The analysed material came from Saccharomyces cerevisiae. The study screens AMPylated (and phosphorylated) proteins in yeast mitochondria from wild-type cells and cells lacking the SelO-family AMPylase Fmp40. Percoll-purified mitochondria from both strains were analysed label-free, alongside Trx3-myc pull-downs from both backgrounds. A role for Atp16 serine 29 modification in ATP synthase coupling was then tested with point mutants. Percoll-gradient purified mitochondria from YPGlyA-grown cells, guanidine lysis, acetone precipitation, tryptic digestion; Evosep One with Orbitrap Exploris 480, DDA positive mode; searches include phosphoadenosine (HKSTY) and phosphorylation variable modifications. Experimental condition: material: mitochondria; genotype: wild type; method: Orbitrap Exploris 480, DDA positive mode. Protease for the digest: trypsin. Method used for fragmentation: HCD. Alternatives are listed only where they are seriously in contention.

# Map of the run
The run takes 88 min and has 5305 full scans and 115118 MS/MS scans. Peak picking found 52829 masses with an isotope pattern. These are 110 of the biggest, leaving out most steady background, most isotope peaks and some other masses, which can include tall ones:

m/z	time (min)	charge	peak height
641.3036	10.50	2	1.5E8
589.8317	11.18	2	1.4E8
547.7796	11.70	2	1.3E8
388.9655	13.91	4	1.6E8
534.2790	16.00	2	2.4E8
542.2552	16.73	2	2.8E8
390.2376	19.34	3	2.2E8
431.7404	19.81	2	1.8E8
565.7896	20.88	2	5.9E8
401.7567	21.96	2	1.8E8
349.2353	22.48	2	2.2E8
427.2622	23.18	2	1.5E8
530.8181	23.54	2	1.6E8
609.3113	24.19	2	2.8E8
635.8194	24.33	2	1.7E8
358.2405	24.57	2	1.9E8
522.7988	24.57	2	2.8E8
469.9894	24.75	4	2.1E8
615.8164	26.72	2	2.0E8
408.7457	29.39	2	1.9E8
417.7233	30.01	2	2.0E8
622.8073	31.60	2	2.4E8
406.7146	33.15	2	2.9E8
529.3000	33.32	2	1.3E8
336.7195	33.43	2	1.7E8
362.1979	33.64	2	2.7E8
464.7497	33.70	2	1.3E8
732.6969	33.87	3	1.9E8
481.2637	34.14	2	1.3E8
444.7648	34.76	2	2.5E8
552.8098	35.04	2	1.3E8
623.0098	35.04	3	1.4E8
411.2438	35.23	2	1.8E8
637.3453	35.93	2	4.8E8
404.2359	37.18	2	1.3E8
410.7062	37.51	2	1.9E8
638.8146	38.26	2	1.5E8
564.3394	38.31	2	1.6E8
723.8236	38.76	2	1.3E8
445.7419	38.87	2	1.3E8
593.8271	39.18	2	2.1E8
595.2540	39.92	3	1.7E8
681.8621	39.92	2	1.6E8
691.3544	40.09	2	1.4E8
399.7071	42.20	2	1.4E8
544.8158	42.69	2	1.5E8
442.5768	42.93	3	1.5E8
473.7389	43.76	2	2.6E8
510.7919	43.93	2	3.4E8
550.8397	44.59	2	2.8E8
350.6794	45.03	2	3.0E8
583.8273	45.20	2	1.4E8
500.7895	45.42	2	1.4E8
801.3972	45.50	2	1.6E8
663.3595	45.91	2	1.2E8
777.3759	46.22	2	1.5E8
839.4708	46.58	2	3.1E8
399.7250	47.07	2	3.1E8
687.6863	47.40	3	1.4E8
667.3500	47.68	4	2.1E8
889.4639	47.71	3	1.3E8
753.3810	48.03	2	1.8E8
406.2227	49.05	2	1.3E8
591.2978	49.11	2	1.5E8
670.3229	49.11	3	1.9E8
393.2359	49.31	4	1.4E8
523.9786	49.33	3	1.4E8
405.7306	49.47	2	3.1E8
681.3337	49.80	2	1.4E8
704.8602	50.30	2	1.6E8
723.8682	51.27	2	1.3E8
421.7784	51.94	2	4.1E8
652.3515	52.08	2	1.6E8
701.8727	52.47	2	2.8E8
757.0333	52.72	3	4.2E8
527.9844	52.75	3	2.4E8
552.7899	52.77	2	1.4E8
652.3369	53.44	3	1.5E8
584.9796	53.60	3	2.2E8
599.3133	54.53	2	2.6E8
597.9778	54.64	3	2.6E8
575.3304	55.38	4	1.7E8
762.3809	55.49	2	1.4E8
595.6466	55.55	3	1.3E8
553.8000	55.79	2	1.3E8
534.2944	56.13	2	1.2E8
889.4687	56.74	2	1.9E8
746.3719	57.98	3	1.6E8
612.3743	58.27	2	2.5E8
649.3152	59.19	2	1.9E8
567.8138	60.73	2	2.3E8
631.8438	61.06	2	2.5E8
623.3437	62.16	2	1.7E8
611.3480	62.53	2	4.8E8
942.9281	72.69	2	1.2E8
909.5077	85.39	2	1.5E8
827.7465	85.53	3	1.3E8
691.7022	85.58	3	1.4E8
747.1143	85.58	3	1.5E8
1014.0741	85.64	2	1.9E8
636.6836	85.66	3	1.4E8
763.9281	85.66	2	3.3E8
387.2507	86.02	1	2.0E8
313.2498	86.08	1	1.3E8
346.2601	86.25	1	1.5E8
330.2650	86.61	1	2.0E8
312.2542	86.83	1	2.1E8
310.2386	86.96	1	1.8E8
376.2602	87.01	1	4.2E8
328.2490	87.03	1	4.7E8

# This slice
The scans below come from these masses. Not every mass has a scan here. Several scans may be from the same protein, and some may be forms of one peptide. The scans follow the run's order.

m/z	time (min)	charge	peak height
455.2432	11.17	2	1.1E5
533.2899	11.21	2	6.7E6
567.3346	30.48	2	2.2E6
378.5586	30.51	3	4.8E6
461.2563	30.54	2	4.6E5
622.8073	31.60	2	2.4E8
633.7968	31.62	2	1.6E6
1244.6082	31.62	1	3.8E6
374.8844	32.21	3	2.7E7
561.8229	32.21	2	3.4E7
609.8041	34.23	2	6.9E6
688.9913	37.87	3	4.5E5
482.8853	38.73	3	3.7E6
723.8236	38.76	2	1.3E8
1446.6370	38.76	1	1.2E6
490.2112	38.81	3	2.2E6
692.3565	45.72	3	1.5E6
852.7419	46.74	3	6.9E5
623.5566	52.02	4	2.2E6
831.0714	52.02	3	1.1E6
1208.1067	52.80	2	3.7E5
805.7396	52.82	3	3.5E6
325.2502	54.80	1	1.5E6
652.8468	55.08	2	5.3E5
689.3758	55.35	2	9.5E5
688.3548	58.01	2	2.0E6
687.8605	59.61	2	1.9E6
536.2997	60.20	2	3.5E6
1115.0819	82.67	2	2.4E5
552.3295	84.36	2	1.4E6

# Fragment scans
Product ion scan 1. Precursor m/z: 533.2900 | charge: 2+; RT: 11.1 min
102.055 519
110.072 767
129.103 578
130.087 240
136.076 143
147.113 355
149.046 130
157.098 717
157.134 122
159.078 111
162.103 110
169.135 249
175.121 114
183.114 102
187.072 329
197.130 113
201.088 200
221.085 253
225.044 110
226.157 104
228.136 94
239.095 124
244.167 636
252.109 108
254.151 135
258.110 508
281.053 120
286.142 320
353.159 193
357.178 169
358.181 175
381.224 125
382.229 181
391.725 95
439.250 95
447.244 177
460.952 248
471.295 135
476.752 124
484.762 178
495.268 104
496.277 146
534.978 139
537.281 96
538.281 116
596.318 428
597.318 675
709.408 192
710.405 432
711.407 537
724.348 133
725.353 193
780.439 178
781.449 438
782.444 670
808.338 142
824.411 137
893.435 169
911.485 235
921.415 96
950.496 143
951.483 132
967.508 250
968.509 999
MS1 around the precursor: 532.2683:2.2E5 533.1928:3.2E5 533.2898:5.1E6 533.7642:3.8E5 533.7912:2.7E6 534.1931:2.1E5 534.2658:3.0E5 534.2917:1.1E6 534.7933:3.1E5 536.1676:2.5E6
Peak assignments:
  147.113 y1
  244.167 y2
  381.224 y3
  495.268 y4
  596.318 y5
  709.408 y6
  780.439 y7
  157.098 b2
  286.142 b3
  357.178 b4
  130.087 y1-NH3
  226.157 y2-H2O
  129.103 a2
  258.110 internal GEA
  353.159 internal TNH
  102.055 E immonium
  110.072 H immonium
Assignment: VGEAITNHPK
ID confidence: 0.99
Protein: Potassium-activated aldehyde dehydrogenase, mitochondrial (ALD4, P46367)

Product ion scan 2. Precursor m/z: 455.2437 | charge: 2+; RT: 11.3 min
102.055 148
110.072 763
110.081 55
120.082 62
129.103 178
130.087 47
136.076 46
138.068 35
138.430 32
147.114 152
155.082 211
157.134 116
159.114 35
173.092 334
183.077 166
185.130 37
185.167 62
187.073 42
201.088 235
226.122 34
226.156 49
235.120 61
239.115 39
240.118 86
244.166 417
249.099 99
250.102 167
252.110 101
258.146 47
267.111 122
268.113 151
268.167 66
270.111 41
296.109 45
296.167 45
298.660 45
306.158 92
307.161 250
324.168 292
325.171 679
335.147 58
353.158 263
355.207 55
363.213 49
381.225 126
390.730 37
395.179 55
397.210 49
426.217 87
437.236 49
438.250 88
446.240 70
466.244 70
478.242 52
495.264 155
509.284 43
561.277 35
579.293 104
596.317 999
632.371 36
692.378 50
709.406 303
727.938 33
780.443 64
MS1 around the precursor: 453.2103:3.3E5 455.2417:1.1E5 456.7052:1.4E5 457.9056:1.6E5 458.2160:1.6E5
Against scan 1, the neutral mass is about 156.09 Da lighter. Recurring here: that scan's y1, y2, y3, y4, y5, y6 and y7. Moved by the same mass: scan 1's b4 to 201.088 (b2 here).
Peak assignments:
  147.114 y1
  244.166 y2
  381.225 y3
  495.264 y4
  596.317 y5
  298.660 y5^2
  709.406 y6
  355.207 y6^2
  780.443 y7
  201.088 b2
  129.103 y1-H2O
  130.087 y1-NH3
  226.156 y2-H2O
  363.213 y3-H2O
  478.242 y4-NH3
  579.293 y5-NH3
  692.378 y6-NH3
  183.077 b2-H2O
  397.210 b4-H2O
  102.055 a1
  173.092 a2
  446.240 precursor-H2O^2
  157.134 internal AI-CO
  185.130 internal AI
  235.120 internal HP
  252.110 internal NH
  335.147 internal TNH-H2O
  353.158 internal TNH
  466.244 internal ITNH
  110.072 H immonium
Assignment: EAITNHPK
ID confidence: 0.99
Protein: Potassium-activated aldehyde dehydrogenase, mitochondrial (ALD4, P46367)

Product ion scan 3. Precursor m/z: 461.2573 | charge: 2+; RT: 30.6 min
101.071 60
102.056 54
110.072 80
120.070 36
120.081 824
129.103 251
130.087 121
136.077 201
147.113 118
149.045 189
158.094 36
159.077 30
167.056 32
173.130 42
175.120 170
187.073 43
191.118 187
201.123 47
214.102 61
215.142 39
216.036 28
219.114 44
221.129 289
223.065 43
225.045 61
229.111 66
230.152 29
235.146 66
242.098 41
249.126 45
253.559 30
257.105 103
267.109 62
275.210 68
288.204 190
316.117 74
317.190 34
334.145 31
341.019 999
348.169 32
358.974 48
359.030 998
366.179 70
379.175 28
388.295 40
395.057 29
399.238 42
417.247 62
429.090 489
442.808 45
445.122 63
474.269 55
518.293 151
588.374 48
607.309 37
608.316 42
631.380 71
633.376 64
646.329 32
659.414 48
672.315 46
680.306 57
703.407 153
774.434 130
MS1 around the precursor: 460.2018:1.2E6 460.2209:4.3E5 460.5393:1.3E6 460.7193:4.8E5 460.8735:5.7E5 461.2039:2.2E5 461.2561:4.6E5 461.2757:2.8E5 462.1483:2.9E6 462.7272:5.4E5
Peak assignments:
  147.113 y1
  275.210 y2
  388.295 y3
  588.374 y5
  703.407 y6
  774.434 y7
  219.114 b2
  334.145 b3
  129.103 y1-H2O
  130.087 y1-NH3
  191.118 a2
  316.117 internal DAE
  102.056 E immonium
  120.081 F immonium
Assignment: FADAELKK
ID confidence: 0.80
Protein: Potassium-activated aldehyde dehydrogenase, mitochondrial (ALD4, P46367), if the peptide is right

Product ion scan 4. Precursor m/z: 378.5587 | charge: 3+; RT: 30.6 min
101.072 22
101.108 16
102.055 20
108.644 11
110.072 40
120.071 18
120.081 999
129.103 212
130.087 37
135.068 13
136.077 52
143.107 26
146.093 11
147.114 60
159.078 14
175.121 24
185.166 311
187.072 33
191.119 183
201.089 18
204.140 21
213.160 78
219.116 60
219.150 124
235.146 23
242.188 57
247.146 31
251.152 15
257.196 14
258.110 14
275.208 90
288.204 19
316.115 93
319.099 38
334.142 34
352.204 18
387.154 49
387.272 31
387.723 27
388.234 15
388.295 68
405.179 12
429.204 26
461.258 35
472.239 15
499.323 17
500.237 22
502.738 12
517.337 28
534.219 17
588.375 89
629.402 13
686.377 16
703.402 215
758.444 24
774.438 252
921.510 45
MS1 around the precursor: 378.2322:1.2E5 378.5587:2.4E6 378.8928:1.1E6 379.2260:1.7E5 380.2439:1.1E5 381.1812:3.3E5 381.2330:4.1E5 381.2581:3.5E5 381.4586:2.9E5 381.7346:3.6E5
Peak assignments:
  147.114 y1
  275.208 y2
  388.295 y3
  517.337 y4
  588.375 y5
  703.402 y6
  352.204 y6^2
  774.438 y7
  387.723 y7^2
  921.510 y8
  461.258 y8^2
  213.160 b2
  129.103 y1-H2O
  130.087 y1-NH3
  257.196 y2-H2O
  499.323 y4-H2O
  686.377 y6-NH3
  185.166 a2
  159.078 internal AD-CO
  187.072 internal AD
  191.119 internal FA-CO
  201.089 internal AE
  219.116 internal FA
  219.150 internal VF-CO
  242.188 internal LK
  247.146 internal VF
  258.110 internal ADA
  316.115 internal DAE
  334.142 internal FAD
  387.154 internal ADAE
  405.179 internal FADA
  101.108 K immonium
  102.055 E immonium
  120.081 F immonium
Assignment: IVFADAELKK
ID confidence: 0.99
Protein: Potassium-activated aldehyde dehydrogenase, mitochondrial (ALD4, P46367)

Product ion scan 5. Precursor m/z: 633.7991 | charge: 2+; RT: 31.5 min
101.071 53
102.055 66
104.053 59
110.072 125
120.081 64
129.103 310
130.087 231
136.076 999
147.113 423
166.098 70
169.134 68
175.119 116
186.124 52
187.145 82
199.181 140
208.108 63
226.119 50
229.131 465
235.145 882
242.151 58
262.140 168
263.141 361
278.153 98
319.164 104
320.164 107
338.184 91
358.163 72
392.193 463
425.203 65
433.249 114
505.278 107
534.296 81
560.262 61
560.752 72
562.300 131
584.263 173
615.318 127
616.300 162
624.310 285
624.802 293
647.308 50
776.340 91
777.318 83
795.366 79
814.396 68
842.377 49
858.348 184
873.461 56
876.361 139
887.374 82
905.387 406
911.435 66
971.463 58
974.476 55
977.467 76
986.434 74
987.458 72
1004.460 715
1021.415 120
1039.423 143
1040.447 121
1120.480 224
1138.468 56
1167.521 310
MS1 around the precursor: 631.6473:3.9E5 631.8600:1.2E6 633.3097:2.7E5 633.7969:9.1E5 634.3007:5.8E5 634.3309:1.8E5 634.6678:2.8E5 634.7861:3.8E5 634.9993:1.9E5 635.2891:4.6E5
Peak assignments: -
Assignment: no reliable match

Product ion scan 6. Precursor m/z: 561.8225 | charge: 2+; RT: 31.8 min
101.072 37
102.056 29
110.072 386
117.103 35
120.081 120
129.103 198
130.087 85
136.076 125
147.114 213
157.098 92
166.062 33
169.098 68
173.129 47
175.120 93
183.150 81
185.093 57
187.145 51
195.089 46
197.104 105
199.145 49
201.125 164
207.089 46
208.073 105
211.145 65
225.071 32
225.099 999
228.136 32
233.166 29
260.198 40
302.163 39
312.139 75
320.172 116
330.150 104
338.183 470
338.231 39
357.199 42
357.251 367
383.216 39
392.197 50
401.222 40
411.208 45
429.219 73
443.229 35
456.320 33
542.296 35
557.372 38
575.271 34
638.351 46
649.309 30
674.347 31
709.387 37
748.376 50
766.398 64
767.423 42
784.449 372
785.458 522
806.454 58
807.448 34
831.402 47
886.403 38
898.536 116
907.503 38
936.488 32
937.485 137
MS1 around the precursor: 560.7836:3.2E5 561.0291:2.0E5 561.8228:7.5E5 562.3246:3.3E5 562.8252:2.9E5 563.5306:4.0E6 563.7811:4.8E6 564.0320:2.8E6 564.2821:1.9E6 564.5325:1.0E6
Peak assignments:
  147.114 y1
  260.198 y2
  357.251 y3
  456.320 y4
  557.372 y5
  785.458 y7
  225.099 b2
  338.183 b3
  766.398 b7
  129.103 y1-H2O
  130.087 y1-NH3
  207.089 b2-H2O
  320.172 b3-H2O
  649.309 b6-H2O
  197.104 a2
  173.129 internal TV-CO
  183.150 internal LP-CO
  201.125 internal TV
  211.145 internal LP
  312.139 internal PMT-H2O
  330.150 internal PMT
  429.219 internal PMTV
  110.072 H immonium
Assignment: SHLPMTVPIK
ID confidence: 0.99
Protein: Potassium-activated aldehyde dehydrogenase, mitochondrial (ALD4, P46367)

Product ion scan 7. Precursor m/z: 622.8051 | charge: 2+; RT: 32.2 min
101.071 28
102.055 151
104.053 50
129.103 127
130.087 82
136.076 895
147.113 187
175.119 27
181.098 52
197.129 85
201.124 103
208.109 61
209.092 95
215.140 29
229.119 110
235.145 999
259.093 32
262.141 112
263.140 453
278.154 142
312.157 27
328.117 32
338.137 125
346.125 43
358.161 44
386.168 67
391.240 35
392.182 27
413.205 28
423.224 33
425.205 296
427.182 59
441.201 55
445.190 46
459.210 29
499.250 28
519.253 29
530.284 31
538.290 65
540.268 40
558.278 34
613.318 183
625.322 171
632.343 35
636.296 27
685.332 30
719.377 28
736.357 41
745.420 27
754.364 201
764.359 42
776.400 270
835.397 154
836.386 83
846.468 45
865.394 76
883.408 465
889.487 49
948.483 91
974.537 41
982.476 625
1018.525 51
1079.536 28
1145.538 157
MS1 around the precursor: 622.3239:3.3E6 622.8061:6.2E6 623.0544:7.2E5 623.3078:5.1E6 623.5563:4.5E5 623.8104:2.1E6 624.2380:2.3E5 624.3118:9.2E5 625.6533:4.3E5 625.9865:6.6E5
Peak assignments:
  147.113 y1
  262.141 y2
  425.205 y3
  538.290 y4
  625.322 y5
  754.364 y6
  883.408 y7
  982.476 y8
  1145.538 y9
  263.140 b2
  129.103 y1-H2O
  130.087 y1-NH3
  736.357 y6-H2O
  865.394 y7-H2O
  235.145 a2
  201.124 internal SI
  229.119 internal VE
  259.093 internal EE
  328.117 internal EES-H2O
  346.125 internal EES
  358.161 internal VEE
  392.182 internal YVE
  459.210 internal EESI
  102.055 E immonium
  136.076 Y immonium
Assignment: VYVEESIYDK
ID confidence: 0.90
Protein: Potassium-activated aldehyde dehydrogenase, mitochondrial (ALD4, P46367)

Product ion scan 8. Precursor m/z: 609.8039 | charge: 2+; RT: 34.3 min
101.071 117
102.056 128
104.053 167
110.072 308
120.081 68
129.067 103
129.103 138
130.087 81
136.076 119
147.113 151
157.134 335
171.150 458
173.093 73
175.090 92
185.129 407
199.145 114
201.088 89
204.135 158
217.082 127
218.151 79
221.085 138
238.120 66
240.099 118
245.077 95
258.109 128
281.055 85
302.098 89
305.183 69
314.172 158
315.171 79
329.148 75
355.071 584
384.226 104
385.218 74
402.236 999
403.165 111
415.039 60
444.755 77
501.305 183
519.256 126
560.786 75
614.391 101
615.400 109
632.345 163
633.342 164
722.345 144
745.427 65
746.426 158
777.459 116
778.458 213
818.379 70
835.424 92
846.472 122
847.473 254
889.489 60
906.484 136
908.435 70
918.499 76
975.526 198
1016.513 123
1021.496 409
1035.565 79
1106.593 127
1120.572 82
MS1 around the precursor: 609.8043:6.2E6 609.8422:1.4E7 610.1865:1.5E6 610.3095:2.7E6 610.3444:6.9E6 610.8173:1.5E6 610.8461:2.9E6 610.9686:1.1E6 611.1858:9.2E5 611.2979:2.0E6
Peak assignments:
  519.256 y5
  632.345 y6
  745.427 y7
  846.472 y8
  245.077 b2
  302.098 b3
  217.082 a2
  102.056 E immonium
Assignment: N(deam)EGATLITGGER
ID confidence: 0.85
Protein: Potassium-activated aldehyde dehydrogenase, mitochondrial (ALD4, P46367)

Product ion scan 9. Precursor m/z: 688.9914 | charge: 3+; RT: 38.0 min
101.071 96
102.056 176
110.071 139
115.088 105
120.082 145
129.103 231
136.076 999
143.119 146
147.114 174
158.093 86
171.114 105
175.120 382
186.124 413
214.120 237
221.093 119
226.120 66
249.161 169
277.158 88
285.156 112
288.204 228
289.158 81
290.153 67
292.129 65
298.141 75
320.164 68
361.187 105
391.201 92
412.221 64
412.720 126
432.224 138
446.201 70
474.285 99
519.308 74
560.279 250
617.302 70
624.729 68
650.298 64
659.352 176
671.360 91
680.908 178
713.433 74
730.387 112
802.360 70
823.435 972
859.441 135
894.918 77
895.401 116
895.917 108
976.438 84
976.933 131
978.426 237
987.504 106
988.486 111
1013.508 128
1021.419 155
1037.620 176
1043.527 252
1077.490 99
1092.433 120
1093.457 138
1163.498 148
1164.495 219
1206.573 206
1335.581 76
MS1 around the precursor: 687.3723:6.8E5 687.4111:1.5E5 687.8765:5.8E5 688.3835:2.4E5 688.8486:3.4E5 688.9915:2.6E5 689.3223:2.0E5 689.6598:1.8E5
Peak assignments:
  175.120 y1
  290.153 y2
  361.187 y3
  432.224 y4
  560.279 y5
  659.352 y6
  730.387 y7
  859.441 y8
  988.486 y9
  894.918 y16^2
  976.438 y17^2
  277.158 b2
  978.426 b8
  1077.490 b9
  1335.581 b11
  158.093 y1-NH3
  650.298 y12-H2O^2
  249.161 a2
  101.071 Q immonium
  102.056 E immonium
  136.076 Y immonium
  976.933 y17^2 M+1
Assignment: IYEGREDDVEEAVQAADR
ID confidence: 0.99
Protein: Potassium-activated aldehyde dehydrogenase, mitochondrial (ALD4, P46367)

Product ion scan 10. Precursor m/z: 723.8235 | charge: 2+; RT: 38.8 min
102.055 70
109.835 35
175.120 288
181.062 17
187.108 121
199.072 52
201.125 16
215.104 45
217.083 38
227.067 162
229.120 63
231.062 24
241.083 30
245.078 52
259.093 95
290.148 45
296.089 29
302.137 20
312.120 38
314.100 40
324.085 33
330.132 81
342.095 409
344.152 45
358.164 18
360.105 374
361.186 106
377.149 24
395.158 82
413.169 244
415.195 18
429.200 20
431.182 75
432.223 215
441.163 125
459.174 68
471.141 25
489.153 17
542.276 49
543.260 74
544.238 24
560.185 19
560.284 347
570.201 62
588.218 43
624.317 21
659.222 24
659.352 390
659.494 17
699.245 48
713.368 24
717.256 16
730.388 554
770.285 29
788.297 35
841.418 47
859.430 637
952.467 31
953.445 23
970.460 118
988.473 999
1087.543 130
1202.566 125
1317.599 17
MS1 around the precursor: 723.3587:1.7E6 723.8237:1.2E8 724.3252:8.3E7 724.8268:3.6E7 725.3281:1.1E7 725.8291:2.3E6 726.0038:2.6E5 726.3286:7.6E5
Against scan 9, this peptide measures about 618.32 Da lighter. The peaks in common include scan 9's y2, y3, y4, y5, y6, y7, y8 and y9. Moved by the same mass: scan 9's b8 to 360.105 (b3 here), b9 to 459.174 (b4 here), b11 to 717.256 (b6 here).
Peak assignments:
  175.120 y1
  290.148 y2
  361.186 y3
  432.223 y4
  560.284 y5
  659.352 y6
  730.388 y7
  859.430 y8
  988.473 y9
  1087.543 y10
  1202.566 y11
  1317.599 y12
  245.078 b2
  360.105 b3
  459.174 b4
  588.218 b5
  717.256 b6
  788.297 b7
  415.195 y4-NH3
  542.276 y5-H2O
  543.260 y5-NH3
  841.418 y8-H2O
  970.460 y9-H2O
  227.067 b2-H2O
  342.095 b3-H2O
  441.163 b4-H2O
  570.201 b5-H2O
  699.245 b6-H2O
  770.285 b7-H2O
  102.055 a1
  217.083 a2
  431.182 a4
  187.108 internal DV-CO
  201.125 internal VE-CO
  215.104 internal DV
  229.120 internal VE
  231.062 internal DD
  241.083 internal EE-H2O
  259.093 internal EE
  330.132 internal DDV
  358.164 internal VEE
  429.200 internal VEEA
Assignment: EDDVEEAVQAADR
ID confidence: 0.99
Protein: Potassium-activated aldehyde dehydrogenase, mitochondrial (ALD4, P46367)

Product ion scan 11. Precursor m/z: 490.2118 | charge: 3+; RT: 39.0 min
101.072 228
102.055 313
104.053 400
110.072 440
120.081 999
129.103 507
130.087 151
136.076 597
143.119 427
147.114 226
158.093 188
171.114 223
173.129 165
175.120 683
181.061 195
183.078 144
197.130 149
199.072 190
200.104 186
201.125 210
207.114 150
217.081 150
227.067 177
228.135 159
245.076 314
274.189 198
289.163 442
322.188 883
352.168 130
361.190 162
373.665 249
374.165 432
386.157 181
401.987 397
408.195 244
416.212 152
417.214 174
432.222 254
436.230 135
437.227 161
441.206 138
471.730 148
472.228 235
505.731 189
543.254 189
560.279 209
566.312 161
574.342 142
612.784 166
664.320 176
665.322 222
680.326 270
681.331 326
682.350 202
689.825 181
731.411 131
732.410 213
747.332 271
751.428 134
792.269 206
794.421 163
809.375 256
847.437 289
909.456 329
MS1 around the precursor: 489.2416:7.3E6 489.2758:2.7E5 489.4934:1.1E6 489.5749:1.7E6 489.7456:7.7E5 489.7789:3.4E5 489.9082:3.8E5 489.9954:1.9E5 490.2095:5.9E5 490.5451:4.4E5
Compared with scan 10, the neutral mass is about 21.98 Da heavier. The peaks in common include scan 10's b2, y1, y3, y4 and y5.
Peak assignments:
  175.120 y1
  361.190 y3
  432.222 y4
  560.279 y5
  441.206 y8^2
  505.731 y9^2
  612.784 y11^2
  245.076 b2
  158.093 y1-NH3
  543.254 y5-NH3
  227.067 b2-H2O
  792.269 b7-H2O
  102.055 a1
  217.081 a2
  101.072 Q immonium
Assignment: EDDVEEAVQAADR, carrying a sodium ion in place of a proton (+21.982 Da) at an undetermined site
ID confidence: 0.90
Protein: Potassium-activated aldehyde dehydrogenase, mitochondrial (ALD4, P46367)

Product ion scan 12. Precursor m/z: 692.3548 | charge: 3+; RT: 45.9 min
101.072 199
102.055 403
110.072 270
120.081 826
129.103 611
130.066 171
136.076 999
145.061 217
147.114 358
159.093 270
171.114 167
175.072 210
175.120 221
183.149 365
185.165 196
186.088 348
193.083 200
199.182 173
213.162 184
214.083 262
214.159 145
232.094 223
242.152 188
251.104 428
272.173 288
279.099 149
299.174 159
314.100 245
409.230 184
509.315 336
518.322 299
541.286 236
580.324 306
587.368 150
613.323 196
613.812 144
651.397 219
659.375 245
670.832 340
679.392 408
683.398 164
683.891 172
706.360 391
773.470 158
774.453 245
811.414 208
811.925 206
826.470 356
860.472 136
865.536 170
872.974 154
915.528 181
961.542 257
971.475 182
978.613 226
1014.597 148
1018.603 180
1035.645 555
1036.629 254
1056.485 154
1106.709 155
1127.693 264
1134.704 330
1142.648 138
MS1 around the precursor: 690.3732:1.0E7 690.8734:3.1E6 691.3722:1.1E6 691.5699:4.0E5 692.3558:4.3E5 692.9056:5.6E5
Peak assignments:
  147.114 y1
  860.472 y8
  961.542 y9
  129.103 y1-H2O
  541.286 y10-NH3^2
  314.100 b3-H2O
  175.072 a2
  102.055 E immonium
  110.072 H immonium
  136.076 Y immonium
Assignment: DSEYGLAAGIHTSNINTALK
ID confidence: 0.60
Protein: Potassium-activated aldehyde dehydrogenase, mitochondrial (ALD4, P46367), if the peptide is right

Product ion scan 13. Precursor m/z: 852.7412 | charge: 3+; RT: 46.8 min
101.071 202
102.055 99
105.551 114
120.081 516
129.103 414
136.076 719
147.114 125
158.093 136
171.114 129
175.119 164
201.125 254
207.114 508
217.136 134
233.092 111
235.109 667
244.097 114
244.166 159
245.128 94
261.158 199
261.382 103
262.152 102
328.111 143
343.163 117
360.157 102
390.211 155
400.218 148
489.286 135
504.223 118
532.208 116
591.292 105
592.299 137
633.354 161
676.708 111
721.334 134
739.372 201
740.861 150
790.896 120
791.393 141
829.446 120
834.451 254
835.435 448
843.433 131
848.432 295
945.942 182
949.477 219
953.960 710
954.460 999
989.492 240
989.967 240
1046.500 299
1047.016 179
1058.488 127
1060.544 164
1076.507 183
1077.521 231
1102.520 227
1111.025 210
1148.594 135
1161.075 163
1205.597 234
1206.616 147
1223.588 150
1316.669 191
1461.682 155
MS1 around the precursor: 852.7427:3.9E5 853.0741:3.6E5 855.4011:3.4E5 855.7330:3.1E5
Peak assignments:
  147.114 y1
  261.158 y2
  848.432 y7
  949.477 y8
  1077.521 y9
  1148.594 y10
  1205.597 y11
  740.861 y13^2
  791.393 y14^2
  400.218 b4
  1076.507 b10
  129.103 y1-H2O
  1058.488 b10-H2O
  1461.682 b14-H2O
  360.157 internal DPF
  101.071 Q immonium
  102.055 E immonium
  120.081 F immonium
Assignment: KVGDPFDESTFQGAQTSQMQLNK
ID confidence: 0.90
Protein: Potassium-activated aldehyde dehydrogenase, mitochondrial (ALD4, P46367)

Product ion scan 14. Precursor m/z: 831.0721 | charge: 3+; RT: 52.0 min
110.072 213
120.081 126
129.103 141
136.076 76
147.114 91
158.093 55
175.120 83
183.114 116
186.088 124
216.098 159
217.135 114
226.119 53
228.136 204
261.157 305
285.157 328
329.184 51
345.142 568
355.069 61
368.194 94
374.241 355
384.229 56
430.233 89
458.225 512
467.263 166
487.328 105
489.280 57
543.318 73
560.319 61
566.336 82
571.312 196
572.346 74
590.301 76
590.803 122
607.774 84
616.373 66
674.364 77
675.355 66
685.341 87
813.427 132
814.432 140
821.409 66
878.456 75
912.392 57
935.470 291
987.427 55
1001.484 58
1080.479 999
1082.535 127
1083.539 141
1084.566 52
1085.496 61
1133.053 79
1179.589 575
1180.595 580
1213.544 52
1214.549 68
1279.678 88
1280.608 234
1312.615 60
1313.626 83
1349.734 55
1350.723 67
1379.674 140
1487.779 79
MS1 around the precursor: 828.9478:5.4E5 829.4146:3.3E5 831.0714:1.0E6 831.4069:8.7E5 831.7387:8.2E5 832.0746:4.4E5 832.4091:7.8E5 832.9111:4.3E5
Peak assignments:
  175.120 y1
  489.280 y5
  560.319 y6
  674.364 y7
  878.456 y9
  935.470 y10
  1082.535 y11
  1179.589 y12
  590.301 y12^2
  675.355 y14^2
  228.136 b2
  329.184 b3
  1213.544 b10
  1312.615 b11
  158.093 y1-NH3
  987.427 b8-H2O
  216.098 internal ASG
  110.072 H immonium
  120.081 F immonium
  136.076 Y immonium
  1083.539 y11 M+1
  1180.595 y12 M+1
  1214.549 b10 M+1
  1313.626 b11 M+1
Assignment: INTYNDFHHAVPFGGFNASGLGR
ID confidence: 0.99
Protein: Potassium-activated aldehyde dehydrogenase, mitochondrial (ALD4, P46367)

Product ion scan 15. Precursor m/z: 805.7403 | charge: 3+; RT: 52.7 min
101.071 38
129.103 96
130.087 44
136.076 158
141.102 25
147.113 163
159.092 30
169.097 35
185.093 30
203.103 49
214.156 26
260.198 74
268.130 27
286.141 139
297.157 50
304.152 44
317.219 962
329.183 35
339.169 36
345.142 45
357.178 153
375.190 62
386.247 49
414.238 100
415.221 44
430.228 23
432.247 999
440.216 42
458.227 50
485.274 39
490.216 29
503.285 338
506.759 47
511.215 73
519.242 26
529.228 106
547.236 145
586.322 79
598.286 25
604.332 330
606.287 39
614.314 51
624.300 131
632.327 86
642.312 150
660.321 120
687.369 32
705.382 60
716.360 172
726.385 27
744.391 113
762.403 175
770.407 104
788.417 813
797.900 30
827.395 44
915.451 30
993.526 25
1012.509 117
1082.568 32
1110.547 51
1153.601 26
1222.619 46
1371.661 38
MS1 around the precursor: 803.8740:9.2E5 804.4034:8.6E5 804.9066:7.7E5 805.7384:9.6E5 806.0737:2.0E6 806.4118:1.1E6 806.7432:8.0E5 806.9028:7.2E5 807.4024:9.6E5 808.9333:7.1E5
Peak assignments:
  147.113 y1
  716.360 y6
  915.451 y8
  458.227 y8^2
  1012.509 y9
  506.759 y9^2
  1082.568 b10
  1153.601 b11
  129.103 y1-H2O
  130.087 y1-NH3
  827.395 y7-NH3
  993.526 b9-H2O
  1222.619 b12-H2O
  101.071 Q immonium
  136.076 Y immonium
  159.092 W immonium
Assignment: SSWTLLHSVAASYPAQPTDQQK
ID confidence: 0.90
Protein: Mitochondrial FAD-linked sulfhydryl oxidase ERV1 (ERV1, P27882)

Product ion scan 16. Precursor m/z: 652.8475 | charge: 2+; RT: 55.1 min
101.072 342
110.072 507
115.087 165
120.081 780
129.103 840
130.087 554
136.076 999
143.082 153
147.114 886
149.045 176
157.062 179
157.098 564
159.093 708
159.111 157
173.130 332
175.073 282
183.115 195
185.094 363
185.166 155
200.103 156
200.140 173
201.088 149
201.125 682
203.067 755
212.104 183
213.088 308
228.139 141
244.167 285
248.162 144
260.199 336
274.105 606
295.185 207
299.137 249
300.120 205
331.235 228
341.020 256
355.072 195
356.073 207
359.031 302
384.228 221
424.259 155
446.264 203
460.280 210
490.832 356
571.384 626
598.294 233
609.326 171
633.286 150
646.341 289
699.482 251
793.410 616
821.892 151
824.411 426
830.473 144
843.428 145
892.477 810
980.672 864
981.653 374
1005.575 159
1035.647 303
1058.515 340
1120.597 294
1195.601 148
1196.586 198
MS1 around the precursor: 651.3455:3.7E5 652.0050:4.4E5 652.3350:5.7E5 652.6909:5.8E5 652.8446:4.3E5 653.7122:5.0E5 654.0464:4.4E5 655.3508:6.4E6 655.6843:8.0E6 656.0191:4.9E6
Peak assignments:
  147.114 y1
  260.199 y2
  460.280 y4
  646.341 y6
  793.410 y7
  892.477 y8
  1005.575 y9
  1120.597 y10
  609.326 y11^2
  185.094 b2
  300.120 b3
  129.103 y1-H2O
  130.087 y1-NH3
  157.098 a2
  120.081 F immonium
Assignment: SPN(deam)IVFADAELK
ID confidence: 0.90
Protein: Potassium-activated aldehyde dehydrogenase, mitochondrial (ALD4, P46367)

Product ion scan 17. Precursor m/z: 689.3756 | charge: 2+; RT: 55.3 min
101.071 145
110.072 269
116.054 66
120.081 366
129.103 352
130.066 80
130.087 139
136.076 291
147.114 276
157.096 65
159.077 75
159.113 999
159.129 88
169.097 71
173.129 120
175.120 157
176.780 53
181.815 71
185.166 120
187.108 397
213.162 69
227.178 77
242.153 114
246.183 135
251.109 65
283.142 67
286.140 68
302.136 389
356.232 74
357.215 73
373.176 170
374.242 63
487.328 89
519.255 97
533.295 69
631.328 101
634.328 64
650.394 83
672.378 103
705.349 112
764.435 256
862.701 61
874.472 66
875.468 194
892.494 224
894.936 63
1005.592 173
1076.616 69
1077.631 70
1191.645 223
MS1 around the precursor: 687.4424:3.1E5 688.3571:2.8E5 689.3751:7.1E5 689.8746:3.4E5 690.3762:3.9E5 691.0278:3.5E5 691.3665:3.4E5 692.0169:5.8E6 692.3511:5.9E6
Peak assignments:
  147.114 y1
  246.183 y2
  374.242 y3
  487.328 y4
  650.394 y5
  764.435 y6
  892.494 y7
  1076.616 y9
  1191.645 y10
  187.108 b2
  302.136 b3
  373.176 b4
  129.103 y1-H2O
  130.087 y1-NH3
  356.232 y3-H2O
  357.215 y3-NH3
  875.468 y7-NH3
  169.097 b2-H2O
  159.113 a2
  242.153 internal LQ
  286.140 internal VDA
  101.071 Q immonium
  136.076 Y immonium
Assignment: SVDALQNYLQVK
ID confidence: 0.99
Protein: Potassium-activated aldehyde dehydrogenase, mitochondrial (ALD4, P46367)

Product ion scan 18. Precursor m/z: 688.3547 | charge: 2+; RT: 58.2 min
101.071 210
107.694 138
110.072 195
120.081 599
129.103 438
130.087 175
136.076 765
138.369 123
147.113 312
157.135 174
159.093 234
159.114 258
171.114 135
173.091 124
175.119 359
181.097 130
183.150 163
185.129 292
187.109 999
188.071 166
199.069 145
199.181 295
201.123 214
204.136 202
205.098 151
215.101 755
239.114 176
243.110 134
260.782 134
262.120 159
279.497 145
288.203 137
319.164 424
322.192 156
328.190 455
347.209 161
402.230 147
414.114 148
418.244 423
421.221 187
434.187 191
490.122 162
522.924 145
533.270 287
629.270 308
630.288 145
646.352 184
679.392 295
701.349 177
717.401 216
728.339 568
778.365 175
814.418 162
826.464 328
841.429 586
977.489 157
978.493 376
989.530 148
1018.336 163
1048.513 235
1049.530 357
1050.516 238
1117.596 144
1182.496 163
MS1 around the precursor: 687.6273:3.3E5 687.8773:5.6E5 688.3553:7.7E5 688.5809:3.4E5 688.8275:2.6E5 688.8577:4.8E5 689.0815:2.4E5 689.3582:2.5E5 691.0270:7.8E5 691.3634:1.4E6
Peak assignments:
  147.113 y1
  204.136 y2
  319.164 y3
  434.187 y4
  977.489 y9
  1048.513 y10
  215.101 b2
  328.190 b3
  129.103 y1-H2O
  130.087 y1-NH3
  187.109 a2
Assignment: DVIASIETLDN(deam)GK
ID confidence: 0.99
Protein: Potassium-activated aldehyde dehydrogenase, mitochondrial (ALD4, P46367)

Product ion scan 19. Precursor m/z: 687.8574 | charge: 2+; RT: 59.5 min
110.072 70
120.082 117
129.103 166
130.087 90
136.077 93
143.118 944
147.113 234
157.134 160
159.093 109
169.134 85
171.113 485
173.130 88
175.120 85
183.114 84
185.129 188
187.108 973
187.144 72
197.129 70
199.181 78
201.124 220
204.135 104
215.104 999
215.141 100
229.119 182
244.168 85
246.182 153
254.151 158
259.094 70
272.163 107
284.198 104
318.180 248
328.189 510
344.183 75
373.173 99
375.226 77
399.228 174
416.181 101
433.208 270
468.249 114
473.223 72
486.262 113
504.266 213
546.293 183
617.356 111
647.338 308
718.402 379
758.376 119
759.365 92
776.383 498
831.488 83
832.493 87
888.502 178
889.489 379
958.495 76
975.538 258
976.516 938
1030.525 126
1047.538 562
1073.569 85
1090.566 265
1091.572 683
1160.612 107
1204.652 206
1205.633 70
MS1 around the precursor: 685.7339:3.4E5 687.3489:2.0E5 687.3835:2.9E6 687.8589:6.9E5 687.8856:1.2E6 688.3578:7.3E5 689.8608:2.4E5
Against scan 18, this peptide measures about 0.99 Da lighter. Recurring here: that scan's b2, b3, y1 and y2. Shifted by that mass: scan 18's y9 to 976.516, y10 to 1047.538.
Peak assignments:
  147.113 y1
  204.135 y2
  318.180 y3
  433.208 y4
  546.293 y5
  647.338 y6
  776.383 y7
  976.516 y9
  1047.538 y10
  1160.612 y11
  215.104 b2
  328.189 b3
  399.228 b4
  486.262 b5
  129.103 y1-H2O
  130.087 y1-NH3
  416.181 y4-NH3
  758.376 y7-H2O
  759.365 y7-NH3
  958.495 y9-H2O
  1030.525 y10-NH3
  468.249 b5-H2O
  187.108 a2
  157.134 internal IA-CO
  173.130 internal SI-CO
  183.114 internal SI-H2O
  185.129 internal IA
  187.144 internal TL-CO
  197.129 internal TL-H2O
  201.124 internal SI
  215.141 internal TL
  229.119 internal LD
  254.151 internal IAS-H2O
  272.163 internal IAS
  344.183 internal IET
Assignment: DVIASIETLDNGK
ID confidence: 0.90
Protein: Potassium-activated aldehyde dehydrogenase, mitochondrial (ALD4, P46367)
Likely interfering peptide: GLLDSGITIEEVK (2+), giving b2 171.113, y2 246.182, b3 284.198, y3 375.226, y4 504.266, y5 617.356, y6 718.402, y7 831.488, y9 975.538, y10 1090.566

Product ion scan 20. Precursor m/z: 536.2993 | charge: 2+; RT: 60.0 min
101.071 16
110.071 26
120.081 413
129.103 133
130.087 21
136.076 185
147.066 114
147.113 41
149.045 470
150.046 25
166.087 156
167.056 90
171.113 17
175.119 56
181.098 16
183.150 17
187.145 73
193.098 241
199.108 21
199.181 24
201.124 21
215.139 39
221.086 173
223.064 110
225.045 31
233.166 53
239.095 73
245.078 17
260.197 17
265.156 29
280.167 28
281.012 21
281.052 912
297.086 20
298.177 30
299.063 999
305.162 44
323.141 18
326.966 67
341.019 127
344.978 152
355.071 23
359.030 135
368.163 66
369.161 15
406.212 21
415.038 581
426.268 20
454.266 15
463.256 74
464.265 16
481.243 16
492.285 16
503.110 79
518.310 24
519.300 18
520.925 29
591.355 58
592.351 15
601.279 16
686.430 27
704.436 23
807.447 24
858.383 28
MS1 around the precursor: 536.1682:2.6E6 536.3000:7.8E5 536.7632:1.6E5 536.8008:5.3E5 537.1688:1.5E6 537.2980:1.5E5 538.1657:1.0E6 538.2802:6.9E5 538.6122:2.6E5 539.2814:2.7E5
Peak assignments:
  166.087 y1
  265.156 y2
  463.256 y4
  591.355 y5
  704.436 y6
  368.163 b3
  481.243 b4
  807.447 b7
  686.430 y6-H2O
  193.098 a2
  280.167 internal PTV-H2O
  298.177 internal PTV
  120.081 F immonium
  136.076 Y immonium
Assignment: GYFIKPTVF
ID confidence: 0.60
Protein: Potassium-activated aldehyde dehydrogenase, mitochondrial (ALD4, P46367), if the peptide is right

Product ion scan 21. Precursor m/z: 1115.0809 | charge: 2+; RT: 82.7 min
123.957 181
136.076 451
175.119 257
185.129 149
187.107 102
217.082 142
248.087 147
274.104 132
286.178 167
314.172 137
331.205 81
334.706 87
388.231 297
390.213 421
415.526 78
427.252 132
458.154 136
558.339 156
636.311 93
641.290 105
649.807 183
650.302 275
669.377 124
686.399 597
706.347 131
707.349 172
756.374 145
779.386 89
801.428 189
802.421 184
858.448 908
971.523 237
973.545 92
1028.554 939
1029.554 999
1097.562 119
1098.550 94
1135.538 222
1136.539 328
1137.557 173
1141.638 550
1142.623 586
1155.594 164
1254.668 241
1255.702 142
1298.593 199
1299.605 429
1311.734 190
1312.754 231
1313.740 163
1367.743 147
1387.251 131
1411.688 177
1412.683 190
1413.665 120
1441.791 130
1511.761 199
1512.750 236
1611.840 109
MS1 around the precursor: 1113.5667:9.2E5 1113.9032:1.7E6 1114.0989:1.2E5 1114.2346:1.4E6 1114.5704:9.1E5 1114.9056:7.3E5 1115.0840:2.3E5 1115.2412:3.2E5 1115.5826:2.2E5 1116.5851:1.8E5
Peak assignments:
  248.087 y2
  185.129 b2
  314.172 b3
  427.252 b4
  669.377 b6
  1155.594 b10
  1254.668 b11
  1367.743 b12
  286.178 a3
Assignment: LAELIEQDKDVIASIETLDN
ID confidence: 0.90
Protein: Potassium-activated aldehyde dehydrogenase, mitochondrial (ALD4, P46367)

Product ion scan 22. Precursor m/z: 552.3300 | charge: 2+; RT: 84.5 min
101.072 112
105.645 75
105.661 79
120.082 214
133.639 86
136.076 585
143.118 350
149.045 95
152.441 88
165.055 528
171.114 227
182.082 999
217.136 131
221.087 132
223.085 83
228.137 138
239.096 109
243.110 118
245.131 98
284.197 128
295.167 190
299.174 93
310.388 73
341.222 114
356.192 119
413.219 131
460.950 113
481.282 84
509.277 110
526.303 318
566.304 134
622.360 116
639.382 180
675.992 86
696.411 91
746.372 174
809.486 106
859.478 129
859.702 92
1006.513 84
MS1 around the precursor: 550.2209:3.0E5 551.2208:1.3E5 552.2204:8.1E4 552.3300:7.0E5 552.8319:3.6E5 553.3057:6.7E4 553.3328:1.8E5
Peak assignments:
  182.082 y1
  295.167 y2
  171.114 b2
  299.174 b3
  413.219 b4
  526.303 b5
  639.382 b6
  809.486 b8
  509.277 b5-NH3
  622.360 b6-NH3
  143.118 a2
  228.137 internal VQ
  243.110 internal QN
  284.197 internal ILG
  341.222 internal NII
  356.192 internal QNI
  101.072 Q immonium
  136.076 Y immonium
Assignment: AVQNIILGIY
ID confidence: 0.99
Protein: Potassium-activated aldehyde dehydrogenase, mitochondrial (ALD4, P46367)

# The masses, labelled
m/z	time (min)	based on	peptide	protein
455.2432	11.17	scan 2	EAITNHPK	ALD4
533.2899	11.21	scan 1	VGEAITNHPK	ALD4
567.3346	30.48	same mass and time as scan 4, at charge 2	IVFADAELKK	ALD4
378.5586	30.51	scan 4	IVFADAELKK	ALD4
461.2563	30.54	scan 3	FADAELKK (uncertain)	ALD4, if the peptide is right
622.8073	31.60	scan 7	VYVEESIYDK	ALD4
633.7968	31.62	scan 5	unlabelled	-
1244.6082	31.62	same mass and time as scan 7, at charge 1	VYVEESIYDK	ALD4
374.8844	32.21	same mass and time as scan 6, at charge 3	SHLPMTVPIK	ALD4
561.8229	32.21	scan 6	SHLPMTVPIK	ALD4
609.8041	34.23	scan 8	N(deam)EGATLITGGER	ALD4
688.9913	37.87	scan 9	IYEGREDDVEEAVQAADR	ALD4
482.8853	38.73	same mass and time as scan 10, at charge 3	EDDVEEAVQAADR	ALD4
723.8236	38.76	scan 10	EDDVEEAVQAADR	ALD4
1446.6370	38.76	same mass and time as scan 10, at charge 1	EDDVEEAVQAADR	ALD4
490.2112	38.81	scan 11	EDDVEEAVQAADR with a sodium ion in place of a proton (+21.982 Da); the site is not settled	ALD4
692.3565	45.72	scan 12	DSEYGLAAGIHTSNINTALK (uncertain)	ALD4, if the peptide is right
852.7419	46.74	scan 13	KVGDPFDESTFQGAQTSQMQLNK	ALD4
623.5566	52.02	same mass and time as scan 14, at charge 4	INTYNDFHHAVPFGGFNASGLGR	ALD4
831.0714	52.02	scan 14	INTYNDFHHAVPFGGFNASGLGR	ALD4
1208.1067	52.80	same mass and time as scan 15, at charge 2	SSWTLLHSVAASYPAQPTDQQK	ERV1
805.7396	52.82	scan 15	SSWTLLHSVAASYPAQPTDQQK	ERV1
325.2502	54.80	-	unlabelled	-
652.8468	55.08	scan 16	SPN(deam)IVFADAELK	ALD4
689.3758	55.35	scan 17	SVDALQNYLQVK	ALD4
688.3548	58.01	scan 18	DVIASIETLDN(deam)GK	ALD4
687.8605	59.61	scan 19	DVIASIETLDNGK	ALD4
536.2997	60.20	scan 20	GYFIKPTVF (uncertain)	ALD4, if the peptide is right
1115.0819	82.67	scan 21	LAELIEQDKDVIASIETLDN	ALD4
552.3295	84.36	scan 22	AVQNIILGIY	ALD4

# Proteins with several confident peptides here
- Scans 1, 2, 4, 6, 7, 8, 9, 10, 11, 13, 14, 16, 17, 18, 19, 21 and 22: 15 peptides of Potassium-activated aldehyde dehydrogenase, mitochondrial (ALD4, P46367). These scans cover residues 25-34, 76-93, 115-136, 251-260, 295-317, 330-339, 352-374, 384-395, 475-497 and 500-511 of its 519 residues. Scans 3, 12 and 20 may belong here too.